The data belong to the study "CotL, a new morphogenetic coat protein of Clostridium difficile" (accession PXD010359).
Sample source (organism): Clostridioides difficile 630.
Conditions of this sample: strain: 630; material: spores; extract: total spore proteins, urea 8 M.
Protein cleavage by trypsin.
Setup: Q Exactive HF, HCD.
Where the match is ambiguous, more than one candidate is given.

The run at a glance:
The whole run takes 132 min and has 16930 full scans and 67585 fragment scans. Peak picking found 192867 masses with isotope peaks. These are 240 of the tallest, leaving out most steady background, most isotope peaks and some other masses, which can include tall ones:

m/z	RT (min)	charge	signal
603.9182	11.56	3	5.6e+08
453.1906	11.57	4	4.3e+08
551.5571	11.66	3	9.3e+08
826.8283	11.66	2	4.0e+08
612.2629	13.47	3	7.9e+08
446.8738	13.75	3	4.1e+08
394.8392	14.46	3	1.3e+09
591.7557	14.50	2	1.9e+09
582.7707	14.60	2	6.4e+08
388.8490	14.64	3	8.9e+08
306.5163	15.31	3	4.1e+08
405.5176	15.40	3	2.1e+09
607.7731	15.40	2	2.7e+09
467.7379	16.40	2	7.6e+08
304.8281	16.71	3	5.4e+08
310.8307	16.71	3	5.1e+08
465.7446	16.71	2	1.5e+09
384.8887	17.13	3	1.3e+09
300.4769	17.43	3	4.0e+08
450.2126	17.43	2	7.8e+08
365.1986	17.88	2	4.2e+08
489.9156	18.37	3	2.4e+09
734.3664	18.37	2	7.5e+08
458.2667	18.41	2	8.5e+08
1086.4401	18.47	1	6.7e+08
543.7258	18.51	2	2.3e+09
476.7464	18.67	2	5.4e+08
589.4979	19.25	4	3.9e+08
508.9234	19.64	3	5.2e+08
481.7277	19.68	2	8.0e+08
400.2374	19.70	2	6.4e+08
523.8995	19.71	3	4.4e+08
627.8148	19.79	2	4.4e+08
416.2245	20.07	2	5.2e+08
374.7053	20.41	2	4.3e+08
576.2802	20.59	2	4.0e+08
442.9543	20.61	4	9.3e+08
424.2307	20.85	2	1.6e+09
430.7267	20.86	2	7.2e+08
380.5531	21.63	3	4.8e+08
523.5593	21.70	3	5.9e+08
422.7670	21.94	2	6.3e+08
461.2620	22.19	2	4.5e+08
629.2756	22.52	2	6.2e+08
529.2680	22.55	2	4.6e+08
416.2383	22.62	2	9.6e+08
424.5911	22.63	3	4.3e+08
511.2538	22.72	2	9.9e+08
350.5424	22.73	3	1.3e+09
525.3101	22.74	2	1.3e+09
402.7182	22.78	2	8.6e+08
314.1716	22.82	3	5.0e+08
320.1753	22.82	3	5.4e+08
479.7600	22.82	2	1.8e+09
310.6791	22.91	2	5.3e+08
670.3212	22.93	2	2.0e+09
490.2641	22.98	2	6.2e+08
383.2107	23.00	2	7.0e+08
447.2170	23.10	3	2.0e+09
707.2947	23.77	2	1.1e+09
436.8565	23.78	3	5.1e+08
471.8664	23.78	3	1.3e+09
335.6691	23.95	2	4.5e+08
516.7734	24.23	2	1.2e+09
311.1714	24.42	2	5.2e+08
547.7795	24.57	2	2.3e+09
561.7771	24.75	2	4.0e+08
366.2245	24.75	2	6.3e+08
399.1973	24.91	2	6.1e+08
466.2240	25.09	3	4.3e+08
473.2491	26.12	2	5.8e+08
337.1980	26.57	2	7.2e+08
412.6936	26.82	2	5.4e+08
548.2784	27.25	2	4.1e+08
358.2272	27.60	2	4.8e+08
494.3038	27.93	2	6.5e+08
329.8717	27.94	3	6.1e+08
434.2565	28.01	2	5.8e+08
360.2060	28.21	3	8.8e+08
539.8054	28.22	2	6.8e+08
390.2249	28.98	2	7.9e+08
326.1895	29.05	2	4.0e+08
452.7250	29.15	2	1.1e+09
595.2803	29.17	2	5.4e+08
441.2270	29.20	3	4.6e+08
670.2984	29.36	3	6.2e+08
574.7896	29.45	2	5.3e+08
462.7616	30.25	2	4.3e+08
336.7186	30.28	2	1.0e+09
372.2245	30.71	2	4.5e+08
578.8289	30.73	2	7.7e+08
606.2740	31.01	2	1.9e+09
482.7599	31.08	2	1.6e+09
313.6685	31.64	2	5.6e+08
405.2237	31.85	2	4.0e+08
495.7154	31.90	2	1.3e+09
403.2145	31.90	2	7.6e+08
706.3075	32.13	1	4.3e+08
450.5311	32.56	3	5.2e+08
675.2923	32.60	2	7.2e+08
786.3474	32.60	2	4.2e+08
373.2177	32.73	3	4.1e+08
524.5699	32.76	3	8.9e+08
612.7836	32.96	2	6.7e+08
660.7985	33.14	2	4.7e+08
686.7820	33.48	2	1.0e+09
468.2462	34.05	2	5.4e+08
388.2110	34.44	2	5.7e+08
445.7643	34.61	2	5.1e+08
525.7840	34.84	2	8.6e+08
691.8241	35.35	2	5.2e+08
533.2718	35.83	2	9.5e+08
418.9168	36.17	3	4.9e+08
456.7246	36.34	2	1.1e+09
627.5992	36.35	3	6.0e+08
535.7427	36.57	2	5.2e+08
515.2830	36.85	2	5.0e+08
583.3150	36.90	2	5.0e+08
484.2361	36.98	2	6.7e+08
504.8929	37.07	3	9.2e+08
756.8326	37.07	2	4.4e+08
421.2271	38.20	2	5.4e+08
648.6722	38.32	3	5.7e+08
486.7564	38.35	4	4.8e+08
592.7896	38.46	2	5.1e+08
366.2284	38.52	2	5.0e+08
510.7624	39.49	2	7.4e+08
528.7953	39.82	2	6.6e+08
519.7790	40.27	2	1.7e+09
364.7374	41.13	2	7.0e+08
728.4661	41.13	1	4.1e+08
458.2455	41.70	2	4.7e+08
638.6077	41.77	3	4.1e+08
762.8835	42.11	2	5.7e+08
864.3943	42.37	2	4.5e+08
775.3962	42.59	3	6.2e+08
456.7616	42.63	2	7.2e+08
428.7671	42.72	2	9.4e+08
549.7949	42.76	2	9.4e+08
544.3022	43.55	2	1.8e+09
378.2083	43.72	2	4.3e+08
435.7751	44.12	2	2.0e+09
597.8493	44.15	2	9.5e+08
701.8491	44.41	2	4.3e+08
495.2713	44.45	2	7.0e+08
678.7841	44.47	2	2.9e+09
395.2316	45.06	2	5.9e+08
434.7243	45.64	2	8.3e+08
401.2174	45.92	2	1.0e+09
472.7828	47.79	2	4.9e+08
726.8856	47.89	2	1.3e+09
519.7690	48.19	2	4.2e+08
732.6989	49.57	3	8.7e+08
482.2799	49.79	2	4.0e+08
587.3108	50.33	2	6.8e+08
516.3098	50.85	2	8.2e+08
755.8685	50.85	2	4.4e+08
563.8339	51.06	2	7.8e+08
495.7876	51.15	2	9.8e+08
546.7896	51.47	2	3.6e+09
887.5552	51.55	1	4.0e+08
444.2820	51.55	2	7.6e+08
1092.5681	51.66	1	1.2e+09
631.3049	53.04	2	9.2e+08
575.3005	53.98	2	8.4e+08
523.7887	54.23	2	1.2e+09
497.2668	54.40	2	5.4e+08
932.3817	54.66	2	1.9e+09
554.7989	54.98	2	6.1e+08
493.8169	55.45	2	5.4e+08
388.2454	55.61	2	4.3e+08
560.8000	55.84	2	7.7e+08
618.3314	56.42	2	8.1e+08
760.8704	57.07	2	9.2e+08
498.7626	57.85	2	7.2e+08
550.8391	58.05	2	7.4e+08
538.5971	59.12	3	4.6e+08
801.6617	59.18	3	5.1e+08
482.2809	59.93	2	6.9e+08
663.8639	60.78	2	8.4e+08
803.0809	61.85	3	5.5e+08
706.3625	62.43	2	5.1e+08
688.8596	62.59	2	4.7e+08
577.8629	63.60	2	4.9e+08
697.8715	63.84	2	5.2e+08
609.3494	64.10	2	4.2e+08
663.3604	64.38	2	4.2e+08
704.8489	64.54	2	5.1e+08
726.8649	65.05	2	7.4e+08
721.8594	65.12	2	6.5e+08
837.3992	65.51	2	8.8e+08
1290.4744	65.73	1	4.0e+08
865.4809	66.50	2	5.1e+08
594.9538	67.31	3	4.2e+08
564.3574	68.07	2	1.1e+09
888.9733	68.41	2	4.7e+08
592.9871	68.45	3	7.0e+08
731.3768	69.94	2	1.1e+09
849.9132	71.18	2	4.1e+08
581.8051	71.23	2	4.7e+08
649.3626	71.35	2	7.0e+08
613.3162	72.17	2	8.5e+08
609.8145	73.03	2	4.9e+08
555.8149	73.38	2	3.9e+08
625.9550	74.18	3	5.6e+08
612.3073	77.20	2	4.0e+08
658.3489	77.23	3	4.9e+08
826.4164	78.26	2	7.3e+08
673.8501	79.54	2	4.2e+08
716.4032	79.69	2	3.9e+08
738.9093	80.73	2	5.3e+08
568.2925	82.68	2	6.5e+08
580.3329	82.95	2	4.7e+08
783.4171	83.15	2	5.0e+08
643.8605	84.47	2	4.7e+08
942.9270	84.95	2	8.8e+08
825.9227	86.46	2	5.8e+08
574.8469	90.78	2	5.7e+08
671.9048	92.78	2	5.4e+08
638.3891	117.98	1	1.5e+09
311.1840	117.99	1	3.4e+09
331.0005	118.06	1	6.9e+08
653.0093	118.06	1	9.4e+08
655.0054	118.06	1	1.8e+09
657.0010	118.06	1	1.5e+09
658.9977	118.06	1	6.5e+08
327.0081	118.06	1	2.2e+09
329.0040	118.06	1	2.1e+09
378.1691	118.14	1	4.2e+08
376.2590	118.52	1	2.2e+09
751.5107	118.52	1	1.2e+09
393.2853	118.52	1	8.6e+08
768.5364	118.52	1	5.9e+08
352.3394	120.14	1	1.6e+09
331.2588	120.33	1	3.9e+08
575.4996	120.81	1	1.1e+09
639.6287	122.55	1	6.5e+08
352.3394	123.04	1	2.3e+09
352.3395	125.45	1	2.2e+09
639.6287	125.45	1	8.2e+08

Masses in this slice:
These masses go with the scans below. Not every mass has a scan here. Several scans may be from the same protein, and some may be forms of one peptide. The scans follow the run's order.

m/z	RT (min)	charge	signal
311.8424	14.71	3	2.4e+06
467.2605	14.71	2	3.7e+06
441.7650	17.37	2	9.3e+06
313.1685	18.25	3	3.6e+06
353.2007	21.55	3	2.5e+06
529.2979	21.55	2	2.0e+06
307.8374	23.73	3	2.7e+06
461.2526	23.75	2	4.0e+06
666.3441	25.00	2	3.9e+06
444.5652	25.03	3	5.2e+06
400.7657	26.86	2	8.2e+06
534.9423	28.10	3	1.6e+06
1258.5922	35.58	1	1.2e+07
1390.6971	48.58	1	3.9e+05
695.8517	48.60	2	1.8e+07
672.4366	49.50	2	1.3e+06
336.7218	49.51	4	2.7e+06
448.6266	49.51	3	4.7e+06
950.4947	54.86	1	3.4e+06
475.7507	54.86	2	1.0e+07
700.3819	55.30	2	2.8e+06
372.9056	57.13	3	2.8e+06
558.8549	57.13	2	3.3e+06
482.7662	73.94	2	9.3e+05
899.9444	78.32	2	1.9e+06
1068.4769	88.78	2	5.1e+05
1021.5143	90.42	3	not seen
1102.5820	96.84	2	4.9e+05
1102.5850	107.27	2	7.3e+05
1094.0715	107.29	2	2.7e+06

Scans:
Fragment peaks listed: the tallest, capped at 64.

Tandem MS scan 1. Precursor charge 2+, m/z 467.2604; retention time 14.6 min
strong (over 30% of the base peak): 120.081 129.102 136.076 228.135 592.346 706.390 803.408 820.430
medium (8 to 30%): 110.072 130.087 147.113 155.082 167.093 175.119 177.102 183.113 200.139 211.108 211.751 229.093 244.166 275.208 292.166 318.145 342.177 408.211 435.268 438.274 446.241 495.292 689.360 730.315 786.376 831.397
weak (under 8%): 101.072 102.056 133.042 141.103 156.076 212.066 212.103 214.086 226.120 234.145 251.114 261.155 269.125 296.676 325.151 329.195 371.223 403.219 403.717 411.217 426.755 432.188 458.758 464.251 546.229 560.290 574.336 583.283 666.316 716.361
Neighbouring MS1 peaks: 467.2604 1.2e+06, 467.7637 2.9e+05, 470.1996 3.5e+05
Matched peaks: {"y_1 +K": 147.113, "y_2 +K": 275.208, "y_3 +Y": 438.274, "y_4 +G": 495.292, "y_5 +P": 592.346, "y_5 2+": 296.676, "y_6 +N": 706.390, "y_7 +N": 820.430, "b_2 +IN": 228.135, "b_3 +N": 342.177, "y_1-H2O": 129.102, "y_1-NH3": 130.087, "y_6-NH3": 689.360, "y_7-NH3": 803.408, "b_2-NH3": 211.108, "b_3-NH3": 325.151, "a_2": 200.139, "int(PG)": 155.082, "int(NP)": 212.103, "int(NN)": 229.093, "int(NPG)": 269.125, "int(YK)": 292.166, "int(PGY)": 318.145, "int(NPGY)": 432.188, "int(PGYK)": 446.241, "imm Y": 136.076}
Best candidate: INNPGYKK
Est. probability: 99%
Lower-ranked matches: none found
Source protein: Nicotinate phosphoribosyltransferase (CD630_35430, Q181E1)

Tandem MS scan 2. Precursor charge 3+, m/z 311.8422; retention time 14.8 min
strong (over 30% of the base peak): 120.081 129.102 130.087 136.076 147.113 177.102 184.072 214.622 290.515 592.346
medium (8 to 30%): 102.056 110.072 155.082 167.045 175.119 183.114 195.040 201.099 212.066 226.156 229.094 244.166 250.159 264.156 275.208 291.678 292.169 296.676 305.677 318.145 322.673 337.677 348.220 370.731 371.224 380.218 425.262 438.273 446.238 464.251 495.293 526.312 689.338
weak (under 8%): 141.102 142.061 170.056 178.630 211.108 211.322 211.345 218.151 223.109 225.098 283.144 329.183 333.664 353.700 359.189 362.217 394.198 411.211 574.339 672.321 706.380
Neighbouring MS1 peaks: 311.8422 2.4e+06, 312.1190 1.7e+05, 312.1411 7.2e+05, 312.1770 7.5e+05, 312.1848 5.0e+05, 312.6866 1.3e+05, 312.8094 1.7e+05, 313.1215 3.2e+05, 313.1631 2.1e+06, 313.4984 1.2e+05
The same neutral mass as scan 1, at another charge and at about the same time. Shared peaks include that scan's y_1, y_2, y_3, y_4, y_5 and y_5 2+.
Matched peaks: {"y_1 +K": 147.113, "y_2 +K": 275.208, "y_3 +Y": 438.273, "y_4 +G": 495.293, "y_5 +P": 592.346, "y_5 2+": 296.676, "y_6 2+ +N": 353.700, "y_1-H2O": 129.102, "y_1-NH3": 130.087, "b_2-NH3": 211.108, "int(PGY)": 318.145, "int(PGYK)": 446.238, "imm Y": 136.076}
Best candidate: INNPGYKK
Est. probability: 99%
Lower-ranked matches: none found
Source protein: Nicotinate phosphoribosyltransferase (CD630_35430, Q181E1)

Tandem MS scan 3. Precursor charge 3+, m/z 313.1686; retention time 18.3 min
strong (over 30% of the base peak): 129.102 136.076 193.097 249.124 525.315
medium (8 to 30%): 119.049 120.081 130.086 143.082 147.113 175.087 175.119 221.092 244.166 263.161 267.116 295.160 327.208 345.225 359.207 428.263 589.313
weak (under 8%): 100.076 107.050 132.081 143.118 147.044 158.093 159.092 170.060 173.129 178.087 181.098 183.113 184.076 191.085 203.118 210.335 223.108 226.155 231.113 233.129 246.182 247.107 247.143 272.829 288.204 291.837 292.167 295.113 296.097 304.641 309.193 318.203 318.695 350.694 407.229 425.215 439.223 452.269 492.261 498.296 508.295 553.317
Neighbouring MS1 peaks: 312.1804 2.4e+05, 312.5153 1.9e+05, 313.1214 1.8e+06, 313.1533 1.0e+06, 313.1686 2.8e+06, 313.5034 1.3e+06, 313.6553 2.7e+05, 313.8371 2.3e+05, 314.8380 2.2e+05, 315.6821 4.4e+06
Matched peaks: {"y_1 +R": 175.119, "y_2 +I": 288.204, "y_3 +G": 345.225, "y_4 +M(ox)": 492.261, "y_5 +P": 589.313, "y_5 2+": 295.160, "y_6 2+ +K": 359.207, "b_2 +GY": 221.092, "y_1-NH3": 158.093, "y_4-CH4SO": 428.263, "y_5-CH4SO": 525.315, "y_5-CH4SO 2+": 263.161, "y_6-CH4SO 2+": 327.208, "y_6-NH3 2+": 350.694, "a_2": 193.097, "p-CH4SO 3+": 291.837, "imm Y": 136.076}
Best candidate: GYKPM(ox)GIR
Est. probability: 99%
Lower-ranked matches: none found
Source protein: Nicotinate phosphoribosyltransferase (CD630_35430, Q181E1)

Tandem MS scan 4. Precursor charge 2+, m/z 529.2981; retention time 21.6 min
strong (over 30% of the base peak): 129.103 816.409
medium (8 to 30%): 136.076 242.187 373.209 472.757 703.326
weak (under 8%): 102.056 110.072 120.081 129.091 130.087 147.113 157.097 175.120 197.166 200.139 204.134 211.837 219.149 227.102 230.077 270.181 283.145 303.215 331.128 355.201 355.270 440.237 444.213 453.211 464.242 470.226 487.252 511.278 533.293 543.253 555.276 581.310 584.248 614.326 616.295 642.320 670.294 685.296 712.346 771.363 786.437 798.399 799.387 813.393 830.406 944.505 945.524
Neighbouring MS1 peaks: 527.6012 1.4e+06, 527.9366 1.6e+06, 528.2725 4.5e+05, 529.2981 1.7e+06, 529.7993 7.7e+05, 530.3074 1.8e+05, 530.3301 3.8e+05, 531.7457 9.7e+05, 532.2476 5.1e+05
Matched peaks: {"y_1 +K": 147.113, "y_3 +PE": 373.209, "y_4 +N": 487.252, "y_5 +E": 616.295, "y_6 +S": 703.326, "y_7 +I": 816.409, "y_8 +K": 944.505, "y_8 2+": 472.757, "b_2 +IK": 242.187, "b_3 +I": 355.270, "y_1-H2O": 129.103, "y_1-NH3": 130.087, "y_3-H2O": 355.201, "y_4-NH3": 470.226, "y_7-H2O": 798.399, "y_7-NH3": 799.387, "y_8-NH3 2+": 464.242, "int(PE)": 227.102, "int(SEN)": 331.128, "imm E": 102.056}
Best candidate: IKISENPEK
Est. probability: 99%
Lower-ranked matches: none found
Source protein: Nicotinate phosphoribosyltransferase (CD630_35430, Q181E1)
Further peaks fit a co-eluting peptide: AREEGVETMYDRK, 3+, precursor 528.59. Ions: y_2 303.215, b_5 543.253, b_6 642.320, y_5 712.346, b_7 771.363, y_6 813.393

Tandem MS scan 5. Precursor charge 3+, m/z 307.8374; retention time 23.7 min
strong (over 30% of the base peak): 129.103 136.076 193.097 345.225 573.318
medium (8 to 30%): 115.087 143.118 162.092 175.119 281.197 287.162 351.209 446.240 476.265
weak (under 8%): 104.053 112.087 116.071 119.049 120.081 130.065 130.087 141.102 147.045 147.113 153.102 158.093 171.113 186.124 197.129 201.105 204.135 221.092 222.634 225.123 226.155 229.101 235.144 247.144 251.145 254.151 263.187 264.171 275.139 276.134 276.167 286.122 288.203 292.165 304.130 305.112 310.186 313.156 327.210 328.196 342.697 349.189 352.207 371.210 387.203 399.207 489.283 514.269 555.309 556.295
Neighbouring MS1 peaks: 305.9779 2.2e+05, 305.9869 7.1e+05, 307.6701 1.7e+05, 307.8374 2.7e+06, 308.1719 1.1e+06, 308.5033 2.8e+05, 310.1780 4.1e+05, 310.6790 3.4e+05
Relative to scan 3, this peptide measures about 15.99 Da lighter. The peaks in common include scan 3's b_2, y_1, y_2 and y_3. Shifted by that mass, divided by the ion's charge: scan 3's y_4 to 476.265, y_5 to 573.318, y_5 2+ to 287.162, y_6 2+ to 351.209.
Matched peaks: {"y_1 +R": 175.119, "y_2 +I": 288.203, "y_3 +G": 345.225, "y_4 +M": 476.265, "y_5 +P": 573.318, "y_5 2+": 287.162, "y_6 2+ +K": 351.209, "b_2 +GY": 221.092, "b_3 +K": 349.189, "b_4 +P": 446.240, "y_1-NH3": 158.093, "y_3-NH3": 328.196, "y_5-NH3": 556.295, "y_6-NH3 2+": 342.697, "a_2": 193.097, "int(GI-CO)": 143.118, "int(GI)": 171.113, "int(PM-CO)": 201.105, "int(KP)": 226.155, "int(PM)": 229.101, "int(YK-CO)": 264.171, "int(PMG)": 286.122, "int(YK)": 292.165, "int(PMGI)": 399.207, "imm M": 104.053, "imm R-NH3": 112.087, "imm Y": 136.076}
Best candidate: GYKPMGIR
Est. probability: 99%
Lower-ranked matches: none found
Source protein: Nicotinate phosphoribosyltransferase (CD630_35430, Q181E1)

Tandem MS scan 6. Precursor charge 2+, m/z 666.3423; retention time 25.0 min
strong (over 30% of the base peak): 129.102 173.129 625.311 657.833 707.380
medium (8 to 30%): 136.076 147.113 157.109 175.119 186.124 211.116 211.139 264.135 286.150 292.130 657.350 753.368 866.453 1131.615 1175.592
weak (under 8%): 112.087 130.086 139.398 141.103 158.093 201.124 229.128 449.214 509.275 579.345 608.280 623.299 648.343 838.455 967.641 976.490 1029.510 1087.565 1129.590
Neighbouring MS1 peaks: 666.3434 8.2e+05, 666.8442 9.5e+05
Matched peaks: {"y_1 +R": 175.119, "y_7": 707.380, "y_10 +GPD": 976.490, "y_12 +AQ": 1175.592, "b_6": 625.311, "b_8 +AG": 753.368, "b_9 +I": 866.453, "b_10 +Y": 1029.510, "y_1-H2O": 157.109, "y_1-NH3": 158.093, "y_2-NH3": 229.128, "y_3-NH3": 286.150, "y_4-NH3": 449.214, "b_2-NH3": 211.116, "b_6-NH3": 608.280, "a_9": 838.455, "p-H2O 2+": 657.350, "p-NH3 2+": 657.833, "int(YGA)": 292.130, "imm R-NH3": 112.087, "imm Y": 136.076}
Best candidate: RAQGPDAGIYGAR
Est. probability: 95%
Lower-ranked matches: none found
Source protein: Nicotinate phosphoribosyltransferase (CD630_35430, Q181E1)

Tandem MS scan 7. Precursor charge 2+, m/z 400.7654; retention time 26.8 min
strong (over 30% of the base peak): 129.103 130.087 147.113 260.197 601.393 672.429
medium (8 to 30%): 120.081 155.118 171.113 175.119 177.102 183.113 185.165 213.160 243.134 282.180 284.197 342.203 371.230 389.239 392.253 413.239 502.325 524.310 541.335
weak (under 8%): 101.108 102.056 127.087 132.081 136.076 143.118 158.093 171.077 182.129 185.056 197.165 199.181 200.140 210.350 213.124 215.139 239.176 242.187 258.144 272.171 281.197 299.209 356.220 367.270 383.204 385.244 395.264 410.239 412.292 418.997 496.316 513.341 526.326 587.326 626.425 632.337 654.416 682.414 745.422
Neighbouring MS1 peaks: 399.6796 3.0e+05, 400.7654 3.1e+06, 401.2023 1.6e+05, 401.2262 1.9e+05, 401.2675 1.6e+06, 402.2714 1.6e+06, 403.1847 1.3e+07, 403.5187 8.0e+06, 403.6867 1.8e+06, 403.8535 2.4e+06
Matched peaks: {"y_1 +K": 147.113, "y_2 +I": 260.197, "y_3 +E": 389.239, "y_4 +L": 502.325, "y_5 +V": 601.393, "y_6 +A": 672.429, "b_2 +KA": 200.140, "b_3 +V": 299.209, "b_4 +L": 412.292, "b_5 +E": 541.335, "b_6 +I": 654.416, "y_1-H2O": 129.103, "y_1-NH3": 130.087, "y_2-H2O": 242.187, "y_3-H2O": 371.230, "b_2-H2O": 182.129, "b_2-NH3": 183.113, "b_3-H2O": 281.197, "b_3-NH3": 282.180, "b_4-NH3": 395.264, "b_5-NH3": 524.310, "a_1": 101.108, "a_5": 513.341, "a_6": 626.425, "p-NH3 2+": 392.253, "int(AV-CO)": 143.118, "int(AV)": 171.113, "int(VL-CO)": 185.165, "int(VL)": 213.160, "int(LE-CO)": 215.139, "int(LE)": 243.134, "int(AVL)": 284.197, "int(VLE)": 342.203, "int(LEI)": 356.220, "int(AVLE)": 413.239, "imm E": 102.056}
Best candidate: KAVLEIK
Est. probability: 99%
Lower-ranked matches: none found
Source protein: Nicotinate phosphoribosyltransferase (CD630_35430, Q181E1)

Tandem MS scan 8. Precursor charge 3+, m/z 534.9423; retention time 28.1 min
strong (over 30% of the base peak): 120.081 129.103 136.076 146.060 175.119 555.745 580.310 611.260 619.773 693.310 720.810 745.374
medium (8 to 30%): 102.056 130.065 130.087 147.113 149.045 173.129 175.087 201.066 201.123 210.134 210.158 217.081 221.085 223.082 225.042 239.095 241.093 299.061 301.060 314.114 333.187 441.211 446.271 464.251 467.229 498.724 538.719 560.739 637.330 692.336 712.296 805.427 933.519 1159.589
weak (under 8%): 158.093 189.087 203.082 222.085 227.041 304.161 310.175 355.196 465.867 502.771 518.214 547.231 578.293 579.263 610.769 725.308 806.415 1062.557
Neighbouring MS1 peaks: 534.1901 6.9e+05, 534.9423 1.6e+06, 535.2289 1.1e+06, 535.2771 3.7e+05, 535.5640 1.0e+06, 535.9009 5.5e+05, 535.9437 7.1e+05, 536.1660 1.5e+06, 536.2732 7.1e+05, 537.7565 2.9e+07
Matched peaks: {"y_1 +K": 147.113, "y_2 +Y": 310.175, "y_4 +PG": 464.251, "y_5 +N": 578.293, "y_6 +N": 692.336, "y_7 +I": 805.427, "y_8 +K": 933.519, "y_9 +E": 1062.557, "y_10 2+ +P": 580.310, "y_11 2+ +N": 637.330, "y_13 2+ +SE": 745.374, "b_2 +IS": 201.123, "y_1-H2O": 129.103, "y_1-NH3": 130.087, "a_2": 173.129, "int(PEK)": 355.196, "imm E": 102.056, "imm Y": 136.076}
Best candidate: ISENPEKINNPGYK
Est. probability: 99%
Lower-ranked matches: none found
Source protein: Nicotinate phosphoribosyltransferase (CD630_35430, Q181E1)

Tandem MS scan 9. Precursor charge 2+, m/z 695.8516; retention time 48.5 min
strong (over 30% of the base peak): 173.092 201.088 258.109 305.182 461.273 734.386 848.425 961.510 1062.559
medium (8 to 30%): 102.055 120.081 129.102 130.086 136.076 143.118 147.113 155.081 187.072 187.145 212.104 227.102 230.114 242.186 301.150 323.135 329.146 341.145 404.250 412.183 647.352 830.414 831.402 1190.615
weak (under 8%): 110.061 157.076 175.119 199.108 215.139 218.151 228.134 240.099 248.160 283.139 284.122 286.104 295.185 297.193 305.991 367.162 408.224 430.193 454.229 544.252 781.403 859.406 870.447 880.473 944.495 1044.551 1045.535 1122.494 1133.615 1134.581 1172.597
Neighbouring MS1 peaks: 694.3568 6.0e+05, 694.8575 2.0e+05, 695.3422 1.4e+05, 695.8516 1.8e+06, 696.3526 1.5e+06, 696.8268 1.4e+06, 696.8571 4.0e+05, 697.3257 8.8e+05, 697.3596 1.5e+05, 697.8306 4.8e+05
Matched peaks: {"y_1 +K": 147.113, "y_2 +T": 248.160, "y_3 +G": 305.182, "y_4 +V": 404.250, "y_5 +G": 461.273, "y_6 +W": 647.352, "y_7 +S": 734.386, "y_8 +N": 848.425, "y_9 +I": 961.510, "y_10 +T": 1062.559, "y_12 +GA": 1190.615, "b_2 +AE": 201.088, "b_3 +G": 258.109, "b_4 +A": 329.146, "b_5 +T": 430.193, "y_1-H2O": 129.102, "y_1-NH3": 130.086, "y_8-H2O": 830.414, "y_8-NH3": 831.402, "y_10-H2O": 1044.551, "y_10-NH3": 1045.535, "y_12-H2O": 1172.597, "b_3-H2O": 240.099, "b_5-H2O": 412.183, "a_2": 173.092, "a_3": 230.114, "a_4": 301.150, "int(EG)": 187.072, "int(TI-CO)": 187.145, "int(TI)": 215.139, "int(IN)": 228.134, "imm E": 102.055}
Best candidate: AEGATINSWGVGTK
Est. probability: 99%
Lower-ranked matches: none found
Source protein: Nicotinate phosphoribosyltransferase (CD630_35430, Q181E1)

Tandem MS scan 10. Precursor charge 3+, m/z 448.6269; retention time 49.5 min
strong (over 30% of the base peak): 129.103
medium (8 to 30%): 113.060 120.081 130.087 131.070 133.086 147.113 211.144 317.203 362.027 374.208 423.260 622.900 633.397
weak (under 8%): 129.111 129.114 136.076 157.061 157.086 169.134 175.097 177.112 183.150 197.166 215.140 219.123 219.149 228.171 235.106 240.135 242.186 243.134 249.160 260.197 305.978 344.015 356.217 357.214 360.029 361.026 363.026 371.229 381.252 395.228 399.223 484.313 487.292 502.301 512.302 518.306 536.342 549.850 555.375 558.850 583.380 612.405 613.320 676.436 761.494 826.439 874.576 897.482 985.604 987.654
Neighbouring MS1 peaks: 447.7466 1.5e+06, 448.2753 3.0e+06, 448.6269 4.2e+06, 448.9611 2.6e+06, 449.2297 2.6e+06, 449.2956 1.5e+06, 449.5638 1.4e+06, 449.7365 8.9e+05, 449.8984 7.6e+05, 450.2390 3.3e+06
Matched peaks: {"y_1 +K": 147.113, "y_2 +I": 260.197, "y_3 +Y": 423.260, "y_4 +L": 536.342, "y_5 +P": 633.397, "y_5 2+": 317.203, "y_6 +K": 761.494, "y_6 2+": 381.252, "y_7 +L": 874.576, "y_8 +L": 987.654, "y_9 2+ +E": 558.850, "y_10 2+ +K": 622.900, "b_2 +VK": 228.171, "b_3 +E": 357.214, "b_5 +LL": 583.380, "y_1-H2O": 129.103, "y_1-NH3": 130.087, "y_2-H2O": 242.186, "y_9-H2O 2+": 549.850, "b_2-NH3": 211.144, "int(ELL)": 356.217, "int(KEL)": 371.229, "int(PLY)": 374.208, "int(KELL)": 484.313, "int(PLYI)": 487.292, "int(KPLY)": 502.301, "imm Y": 136.076}
Best candidate: VKELLKPLYIK
Est. probability: 99%
Lower-ranked matches: none found
Source protein: Nicotinate phosphoribosyltransferase (CD630_35430, Q181E1)

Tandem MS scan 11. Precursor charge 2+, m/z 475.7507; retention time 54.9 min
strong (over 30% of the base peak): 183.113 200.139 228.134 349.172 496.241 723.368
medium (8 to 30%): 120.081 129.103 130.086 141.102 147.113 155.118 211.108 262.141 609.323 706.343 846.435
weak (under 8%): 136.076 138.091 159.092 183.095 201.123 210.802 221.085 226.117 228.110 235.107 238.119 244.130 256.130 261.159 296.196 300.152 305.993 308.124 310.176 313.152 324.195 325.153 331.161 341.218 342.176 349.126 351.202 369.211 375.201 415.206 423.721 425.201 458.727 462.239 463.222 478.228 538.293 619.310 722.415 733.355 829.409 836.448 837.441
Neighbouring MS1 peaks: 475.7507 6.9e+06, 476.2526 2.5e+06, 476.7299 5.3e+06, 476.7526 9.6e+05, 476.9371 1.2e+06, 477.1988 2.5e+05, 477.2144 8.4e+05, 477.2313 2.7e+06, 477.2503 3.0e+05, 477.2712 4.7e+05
Matched peaks: {"y_1 +K": 147.113, "y_2 +D": 262.141, "y_3 +S": 349.172, "y_4 +F": 496.241, "y_5 +L": 609.323, "y_6 +N": 723.368, "y_7 +L": 836.448, "b_2 +NL": 228.134, "b_3 +N": 342.176, "y_1-H2O": 129.103, "y_1-NH3": 130.086, "y_2-H2O": 244.130, "y_3-H2O": 331.161, "y_4-H2O": 478.228, "y_6-NH3": 706.343, "b_2-NH3": 211.108, "b_3-NH3": 325.153, "a_2": 200.139, "int(FS)": 235.107, "int(LF)": 261.159, "int(LNL)": 341.218, "int(NLF)": 375.201, "int(LFSD)": 463.222, "imm F": 120.081}
Best candidate: NLNLFSDK
Est. probability: 99%
Lower-ranked matches: none found
Source protein: Nicotinate phosphoribosyltransferase (CD630_35430, Q181E1)

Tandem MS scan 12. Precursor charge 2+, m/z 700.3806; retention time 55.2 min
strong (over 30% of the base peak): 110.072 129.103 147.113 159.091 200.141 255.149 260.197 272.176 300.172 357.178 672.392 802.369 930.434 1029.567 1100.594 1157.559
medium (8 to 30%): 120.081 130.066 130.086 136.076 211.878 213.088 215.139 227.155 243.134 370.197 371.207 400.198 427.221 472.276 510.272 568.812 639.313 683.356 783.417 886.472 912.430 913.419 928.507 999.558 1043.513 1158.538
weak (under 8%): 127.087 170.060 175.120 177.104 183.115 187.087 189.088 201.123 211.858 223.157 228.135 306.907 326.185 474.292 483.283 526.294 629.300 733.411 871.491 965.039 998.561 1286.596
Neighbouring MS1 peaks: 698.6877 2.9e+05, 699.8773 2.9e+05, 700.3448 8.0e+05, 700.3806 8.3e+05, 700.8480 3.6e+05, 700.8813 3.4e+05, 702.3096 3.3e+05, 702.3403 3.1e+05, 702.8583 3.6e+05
Matched peaks: {"y_1 +K": 147.113, "y_4 +EVV": 474.292, "y_6 +PT": 672.392, "y_8 +AQ": 871.491, "y_9 +G": 928.507, "y_10 +T": 1029.567, "y_11 +A": 1100.594, "b_2 +WL": 300.172, "b_3 +A": 371.207, "y_1-H2O": 129.103, "y_1-NH3": 130.086, "y_7-NH3": 783.417, "a_2": 272.176, "int(PTEV)": 427.221, "imm W": 159.091}
Best candidate: WLATGAQPTEVVK
Est. probability: 99%
Lower-ranked matches: none found
Source protein: Small ribosomal subunit protein bS16 (rpsP, Q18BB8)
Further peaks fit a co-eluting peptide: IENIQYEFTSR, 2+, precursor 700.35. Ions: y_1 175.120, b_2 243.134, b_3 357.178, y_5 639.313, y_6 802.369, y_7 930.434, y_8 1043.513, y_9 1157.559, y_10 1286.596

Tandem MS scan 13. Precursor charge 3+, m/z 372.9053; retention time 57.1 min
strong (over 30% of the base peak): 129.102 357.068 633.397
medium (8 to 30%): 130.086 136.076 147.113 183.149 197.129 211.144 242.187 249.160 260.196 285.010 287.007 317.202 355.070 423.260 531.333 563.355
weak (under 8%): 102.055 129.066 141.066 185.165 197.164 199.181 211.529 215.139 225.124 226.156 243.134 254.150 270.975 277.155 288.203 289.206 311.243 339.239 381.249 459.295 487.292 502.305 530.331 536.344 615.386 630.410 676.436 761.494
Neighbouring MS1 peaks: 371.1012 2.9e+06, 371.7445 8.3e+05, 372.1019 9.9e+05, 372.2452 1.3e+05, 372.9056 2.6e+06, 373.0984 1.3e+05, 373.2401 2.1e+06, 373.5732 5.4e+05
Against scan 10, the neutral mass is about 227.16 Da lighter. Shared peaks include that scan's y_1, y_2, y_3, y_4, y_5, y_5 2+, y_6 and y_6 2+.
Matched peaks: {"y_1 +K": 147.113, "y_2 +I": 260.196, "y_3 +Y": 423.260, "y_4 +L": 536.344, "y_5 +P": 633.397, "y_5 2+": 317.202, "y_6 +K": 761.494, "y_6 2+": 381.249, "b_2 +EL": 243.134, "y_1-H2O": 129.102, "y_1-NH3": 130.086, "y_2-H2O": 242.187, "b_2-H2O": 225.124, "b_5-H2O": 563.355, "b_6-H2O": 676.436, "a_1": 102.055, "a_2": 215.139, "int(LKP)": 339.239, "int(PLYI)": 487.292, "int(KPLY)": 502.305, "imm Y": 136.076}
Best candidate: ELLKPLYIK
Est. probability: 99%
Lower-ranked matches: none found
Source protein: Nicotinate phosphoribosyltransferase (CD630_35430, Q181E1)

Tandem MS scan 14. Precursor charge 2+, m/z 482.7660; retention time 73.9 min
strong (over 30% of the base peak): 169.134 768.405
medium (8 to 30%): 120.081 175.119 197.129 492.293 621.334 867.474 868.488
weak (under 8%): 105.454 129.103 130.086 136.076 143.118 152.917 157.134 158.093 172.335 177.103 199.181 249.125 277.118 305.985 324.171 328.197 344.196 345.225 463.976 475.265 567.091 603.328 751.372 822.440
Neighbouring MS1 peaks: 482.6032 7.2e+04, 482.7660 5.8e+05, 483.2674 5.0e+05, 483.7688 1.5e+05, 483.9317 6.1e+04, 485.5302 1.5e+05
Matched peaks: {"y_1 +R": 175.119, "y_3 +GL": 345.225, "y_4 +F": 492.293, "y_5 +E": 621.334, "y_6 +F": 768.405, "y_7 +V": 867.474, "b_2 +PV": 197.129, "b_3 +F": 344.196, "y_1-NH3": 158.093, "y_3-NH3": 328.197, "y_4-NH3": 475.265, "y_5-H2O": 603.328, "y_6-NH3": 751.372, "a_2": 169.134, "int(FE-CO)": 249.125, "int(FE)": 277.118, "imm F": 120.081}
Best candidate: PVFEFGLR
Est. probability: 99%
Lower-ranked matches: none found
Source protein: Nicotinate phosphoribosyltransferase (CD630_35430, Q181E1)

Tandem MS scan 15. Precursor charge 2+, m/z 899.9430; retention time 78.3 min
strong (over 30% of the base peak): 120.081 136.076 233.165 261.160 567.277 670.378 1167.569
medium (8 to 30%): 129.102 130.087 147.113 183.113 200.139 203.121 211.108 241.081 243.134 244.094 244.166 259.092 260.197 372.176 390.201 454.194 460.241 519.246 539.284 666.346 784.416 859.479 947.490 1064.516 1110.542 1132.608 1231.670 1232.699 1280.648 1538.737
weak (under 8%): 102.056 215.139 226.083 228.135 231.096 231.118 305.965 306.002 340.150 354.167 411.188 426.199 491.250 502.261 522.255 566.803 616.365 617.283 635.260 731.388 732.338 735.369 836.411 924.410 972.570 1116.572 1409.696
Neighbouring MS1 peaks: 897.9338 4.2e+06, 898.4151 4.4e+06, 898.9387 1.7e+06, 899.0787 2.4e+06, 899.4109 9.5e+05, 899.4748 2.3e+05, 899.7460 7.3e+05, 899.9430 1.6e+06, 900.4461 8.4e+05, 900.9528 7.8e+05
Matched peaks: {"y_1 +K": 147.113, "y_2 +P": 244.166, "y_4 +SE": 460.241, "y_6 +PI": 670.378, "y_7 +N": 784.416, "y_8 +Y": 947.490, "y_9 +Y": 1110.542, "y_10 +G": 1167.569, "y_11 +I": 1280.648, "y_12 +E": 1409.696, "y_13 +E": 1538.737, "b_2 +FI": 261.160, "b_3 +E": 390.201, "b_4 +E": 519.246, "y_1-H2O": 129.102, "y_1-NH3": 130.087, "a_2": 233.165, "a_4": 491.250, "int(IE-CO)": 215.139, "int(EE-CO)": 231.096, "int(EE-H2O)": 241.081, "int(IE)": 243.134, "int(EE)": 259.092, "int(IEE-H2O)": 354.167, "int(IEE)": 372.176, "imm E": 102.056, "imm F": 120.081, "imm Y": 136.076}
Best candidate: FIEEIGYYNPISEPK
Est. probability: 90%
Lower-ranked matches: none found
Source protein: Small ribosomal subunit protein bS16 (rpsP, Q18BB8)

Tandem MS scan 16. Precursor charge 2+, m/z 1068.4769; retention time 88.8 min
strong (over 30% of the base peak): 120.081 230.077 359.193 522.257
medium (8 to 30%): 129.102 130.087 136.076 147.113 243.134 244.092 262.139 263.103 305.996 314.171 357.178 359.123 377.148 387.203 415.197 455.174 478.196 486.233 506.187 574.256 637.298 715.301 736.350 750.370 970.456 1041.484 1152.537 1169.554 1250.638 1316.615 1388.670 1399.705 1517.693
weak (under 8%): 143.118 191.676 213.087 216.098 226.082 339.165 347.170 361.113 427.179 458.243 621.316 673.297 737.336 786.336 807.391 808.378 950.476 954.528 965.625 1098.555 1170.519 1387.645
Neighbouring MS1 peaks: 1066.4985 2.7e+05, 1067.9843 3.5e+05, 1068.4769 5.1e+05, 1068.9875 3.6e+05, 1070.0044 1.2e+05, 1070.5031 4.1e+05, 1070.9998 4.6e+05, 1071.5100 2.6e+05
Matched peaks: {"y_1 +K": 147.113, "y_2 +D": 262.139, "y_3 +P": 359.193, "y_4 +Y": 522.257, "y_5 +V": 621.316, "y_6 +D": 736.350, "y_7 +A": 807.391, "y_8 +Y": 970.456, "y_9 +A": 1041.484, "y_10 +Q": 1169.554, "y_11 +F": 1316.615, "y_12 +A": 1387.645, "b_2 +FD": 263.103, "b_3 +N": 377.148, "b_4 +E": 506.187, "y_1-H2O": 129.102, "y_1-NH3": 130.087, "y_10-NH3": 1152.537, "a_4": 478.196, "int(PD)": 213.087, "int(NE-CO)": 216.098, "int(NE-H2O)": 226.082, "int(DN)": 230.077, "int(EL)": 243.134, "int(NE)": 244.092, "int(LEA)": 314.171, "int(NEL-H2O)": 339.165, "int(AFQ)": 347.170, "int(NEL)": 357.178, "int(DNE)": 359.123, "imm F": 120.081, "imm Y": 136.076}
Best candidate: FDNELEAFQAYADVYPDK as its M+1 isotope
Est. probability: 90%
Lower-ranked matches: none found
Source protein: Nicotinate phosphoribosyltransferase (CD630_35430, Q181E1)

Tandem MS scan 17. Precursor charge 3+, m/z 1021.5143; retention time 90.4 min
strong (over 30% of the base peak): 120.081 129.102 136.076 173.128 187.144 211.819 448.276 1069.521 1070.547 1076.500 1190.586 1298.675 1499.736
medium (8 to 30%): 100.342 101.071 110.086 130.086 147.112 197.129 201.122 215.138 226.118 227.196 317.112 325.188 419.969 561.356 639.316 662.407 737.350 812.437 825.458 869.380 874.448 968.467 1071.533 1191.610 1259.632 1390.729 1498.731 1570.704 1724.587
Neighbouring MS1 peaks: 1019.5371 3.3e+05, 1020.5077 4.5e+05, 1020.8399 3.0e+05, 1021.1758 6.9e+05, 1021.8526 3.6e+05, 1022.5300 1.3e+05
Matched peaks: {"y_1 +K": 147.112, "y_4 +TSL": 448.276, "y_5 +I": 561.356, "y_6 +T": 662.407, "y_7 +Y": 825.458, "y_9 +DE": 1069.521, "y_13": 1498.731, "b_8": 874.448, "b_10 +SD": 1076.500, "y_1-H2O": 129.102, "y_1-NH3": 130.086, "b_2-H2O 2+": 120.081, "imm Q": 101.071, "imm Y": 136.076, "y_13 isotope": 1499.736}
Best candidate: KQLDNAGFSDISITASNDLDEYTITSLK as its M+3 isotope
Est. probability: 90%
Lower-ranked matches: none found
Source protein: Nicotinate phosphoribosyltransferase (CD630_35430, Q181E1)

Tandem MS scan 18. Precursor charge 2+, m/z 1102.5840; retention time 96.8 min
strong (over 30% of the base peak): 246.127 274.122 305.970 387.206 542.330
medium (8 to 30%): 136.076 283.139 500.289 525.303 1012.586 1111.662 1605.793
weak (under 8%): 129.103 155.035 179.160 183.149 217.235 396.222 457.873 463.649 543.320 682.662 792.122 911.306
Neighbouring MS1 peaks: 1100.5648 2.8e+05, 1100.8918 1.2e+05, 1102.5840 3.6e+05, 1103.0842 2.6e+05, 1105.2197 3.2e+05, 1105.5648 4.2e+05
Matched peaks: {"y_5": 542.330, "y_10": 1012.586, "y_15": 1605.793, "b_2 +C(cam)L": 274.122, "b_3 +L": 387.206, "b_4 +L": 500.289, "y_1-H2O": 129.103, "y_5-NH3": 525.303, "a_2": 246.127, "int(PNA)": 283.139, "int(PNAI)": 396.222, "imm Y": 136.076}
Best candidate: C(cam)LLLVDTYDVLNSGVPNAIK
Est. probability: 90%
Lower-ranked matches: none found
Source protein: Nicotinate phosphoribosyltransferase (CD630_35430, Q181E1)

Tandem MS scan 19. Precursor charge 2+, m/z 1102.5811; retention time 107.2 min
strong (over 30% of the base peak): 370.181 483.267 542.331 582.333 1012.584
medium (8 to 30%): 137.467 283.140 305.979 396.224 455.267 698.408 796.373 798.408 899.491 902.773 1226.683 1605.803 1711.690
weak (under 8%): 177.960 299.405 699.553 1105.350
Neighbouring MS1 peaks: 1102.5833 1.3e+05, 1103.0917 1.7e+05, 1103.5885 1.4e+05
The same precursor as scan 18, but 10 min later. Shared peaks include scan 18's y_5, y_10 and y_15.
Matched peaks: {"y_5": 542.331, "y_7 +GV": 698.408, "y_9 +NS": 899.491, "y_10 +L": 1012.584, "y_12 +DV": 1226.683, "y_15 +DTY": 1605.803, "int(PNA)": 283.140, "int(PNAI)": 396.224}
Best candidate: C(cam)LLLVDTYDVLNSGVPNAIK
Est. probability: 90%
Lower-ranked matches: none found
Source protein: Nicotinate phosphoribosyltransferase (CD630_35430, Q181E1)

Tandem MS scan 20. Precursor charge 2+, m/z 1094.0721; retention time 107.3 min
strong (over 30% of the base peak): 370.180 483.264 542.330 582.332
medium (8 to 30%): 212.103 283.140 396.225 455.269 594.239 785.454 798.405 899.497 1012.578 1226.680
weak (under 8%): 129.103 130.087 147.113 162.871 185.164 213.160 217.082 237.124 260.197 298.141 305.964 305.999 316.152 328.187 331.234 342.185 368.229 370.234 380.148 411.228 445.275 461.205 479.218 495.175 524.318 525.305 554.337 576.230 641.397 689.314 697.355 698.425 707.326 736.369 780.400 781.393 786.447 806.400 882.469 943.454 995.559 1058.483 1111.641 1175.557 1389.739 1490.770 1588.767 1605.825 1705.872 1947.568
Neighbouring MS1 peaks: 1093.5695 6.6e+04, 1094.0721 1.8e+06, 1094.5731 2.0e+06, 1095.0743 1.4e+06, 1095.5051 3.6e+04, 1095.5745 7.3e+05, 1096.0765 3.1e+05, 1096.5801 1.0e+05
Compared with scan 19, the neutral mass is about 17.02 Da lighter. Shared peaks include scan 19's y_5, y_9, y_10, y_12 and y_15.
Matched peaks: {"y_1 +K": 147.113, "y_2 +I": 260.197, "y_3 +A": 331.234, "y_4 +N": 445.275, "y_5 +P": 542.330, "y_6 +V": 641.397, "y_7 +G": 698.425, "y_8 +S": 785.454, "y_9 +N": 899.497, "y_10 +L": 1012.578, "y_11 +V": 1111.641, "y_12 +D": 1226.680, "y_13 +Y": 1389.739, "y_14 +T": 1490.770, "y_15 +D": 1605.825, "b_3 +C(pyrocam)LL": 370.180, "b_4 +L": 483.264, "b_5 +V": 582.332, "b_6 +D": 697.355, "b_7 +T": 798.405, "b_10 +YDV": 1175.557, "y_1-H2O": 129.103, "y_1-NH3": 130.087, "y_5-NH3": 525.305, "y_9-NH3": 882.469, "y_10-NH3": 995.559, "y_15-NH3": 1588.767, "b_7-H2O": 780.400, "b_8-H2O": 943.454, "b_9-H2O": 1058.483, "a_3": 342.185, "a_4": 455.269, "a_5": 554.337, "int(LV-CO)": 185.164, "int(PN)": 212.103, "int(LV)": 213.160, "int(DT)": 217.082, "int(PNA)": 283.140, "int(VDT-H2O)": 298.141, "int(VDT)": 316.152, "int(LVD)": 328.187, "int(DTY)": 380.148, "int(PNAI)": 396.225, "int(DTYD)": 495.175}
Best candidate: C(pyrocam)LLLVDTYDVLNSGVPNAIK
Est. probability: 70%
Lower-ranked matches: none found
Source protein: Nicotinate phosphoribosyltransferase (CD630_35430, Q181E1), if the peptide is right

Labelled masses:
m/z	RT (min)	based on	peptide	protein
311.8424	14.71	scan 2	INNPGYKK	Nicotinate phosphoribosyltransferase (Q181E1)
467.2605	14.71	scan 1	INNPGYKK	Nicotinate phosphoribosyltransferase (Q181E1)
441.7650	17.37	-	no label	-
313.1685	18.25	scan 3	GYKPM(ox)GIR	Nicotinate phosphoribosyltransferase (Q181E1)
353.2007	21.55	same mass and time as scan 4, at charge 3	IKISENPEK	Nicotinate phosphoribosyltransferase (Q181E1)
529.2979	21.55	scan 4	IKISENPEK	Nicotinate phosphoribosyltransferase (Q181E1)
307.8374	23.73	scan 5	GYKPMGIR	Nicotinate phosphoribosyltransferase (Q181E1)
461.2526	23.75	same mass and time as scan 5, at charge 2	GYKPMGIR	Nicotinate phosphoribosyltransferase (Q181E1)
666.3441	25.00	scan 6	RAQGPDAGIYGAR	Nicotinate phosphoribosyltransferase (Q181E1)
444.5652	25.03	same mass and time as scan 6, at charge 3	RAQGPDAGIYGAR	Nicotinate phosphoribosyltransferase (Q181E1)
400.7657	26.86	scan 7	KAVLEIK	Nicotinate phosphoribosyltransferase (Q181E1)
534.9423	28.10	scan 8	ISENPEKINNPGYK	Nicotinate phosphoribosyltransferase (Q181E1)
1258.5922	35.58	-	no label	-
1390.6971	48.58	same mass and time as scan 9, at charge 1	AEGATINSWGVGTK	Nicotinate phosphoribosyltransferase (Q181E1)
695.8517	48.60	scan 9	AEGATINSWGVGTK	Nicotinate phosphoribosyltransferase (Q181E1)
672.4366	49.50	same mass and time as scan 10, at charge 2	VKELLKPLYIK	Nicotinate phosphoribosyltransferase (Q181E1)
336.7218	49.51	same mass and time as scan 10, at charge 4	VKELLKPLYIK	Nicotinate phosphoribosyltransferase (Q181E1)
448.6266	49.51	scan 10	VKELLKPLYIK	Nicotinate phosphoribosyltransferase (Q181E1)
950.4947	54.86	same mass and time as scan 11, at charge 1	NLNLFSDK	Nicotinate phosphoribosyltransferase (Q181E1)
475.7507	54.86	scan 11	NLNLFSDK	Nicotinate phosphoribosyltransferase (Q181E1)
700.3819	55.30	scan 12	WLATGAQPTEVVK	rpsP
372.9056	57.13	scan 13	ELLKPLYIK	Nicotinate phosphoribosyltransferase (Q181E1)
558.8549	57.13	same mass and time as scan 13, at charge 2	ELLKPLYIK	Nicotinate phosphoribosyltransferase (Q181E1)
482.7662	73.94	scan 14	PVFEFGLR	Nicotinate phosphoribosyltransferase (Q181E1)
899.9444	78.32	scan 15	FIEEIGYYNPISEPK	rpsP
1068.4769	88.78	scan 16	FDNELEAFQAYADVYPDK as its M+1 isotope	Nicotinate phosphoribosyltransferase (Q181E1)
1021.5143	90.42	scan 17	KQLDNAGFSDISITASNDLDEYTITSLK as its M+3 isotope	Nicotinate phosphoribosyltransferase (Q181E1)
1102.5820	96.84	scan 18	C(cam)LLLVDTYDVLNSGVPNAIK	Nicotinate phosphoribosyltransferase (Q181E1)
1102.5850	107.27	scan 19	C(cam)LLLVDTYDVLNSGVPNAIK	Nicotinate phosphoribosyltransferase (Q181E1)
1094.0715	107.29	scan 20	C(pyrocam)LLLVDTYDVLNSGVPNAIK (uncertain)	Nicotinate phosphoribosyltransferase (Q181E1), if the peptide is right

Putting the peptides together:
- Scans 1, 2, 3, 4, 5, 6, 7, 8, 9, 10, 11, 13, 14, 16, 17, 18 and 19: 14 peptides of Nicotinate phosphoribosyltransferase (CD630_35430, Q181E1). These scans cover residues 72-79, 150-170, 205-242, 251-258, 273-314, 343-359, 407-417 and 425-431 of its 476 residues. Scan 20 may belong here too.
- Scans 12 and 15: 2 peptides of Small ribosomal subunit protein bS16 (rpsP, Q18BB8). These scans cover residues 33-47 and 59-71 of its 90 residues.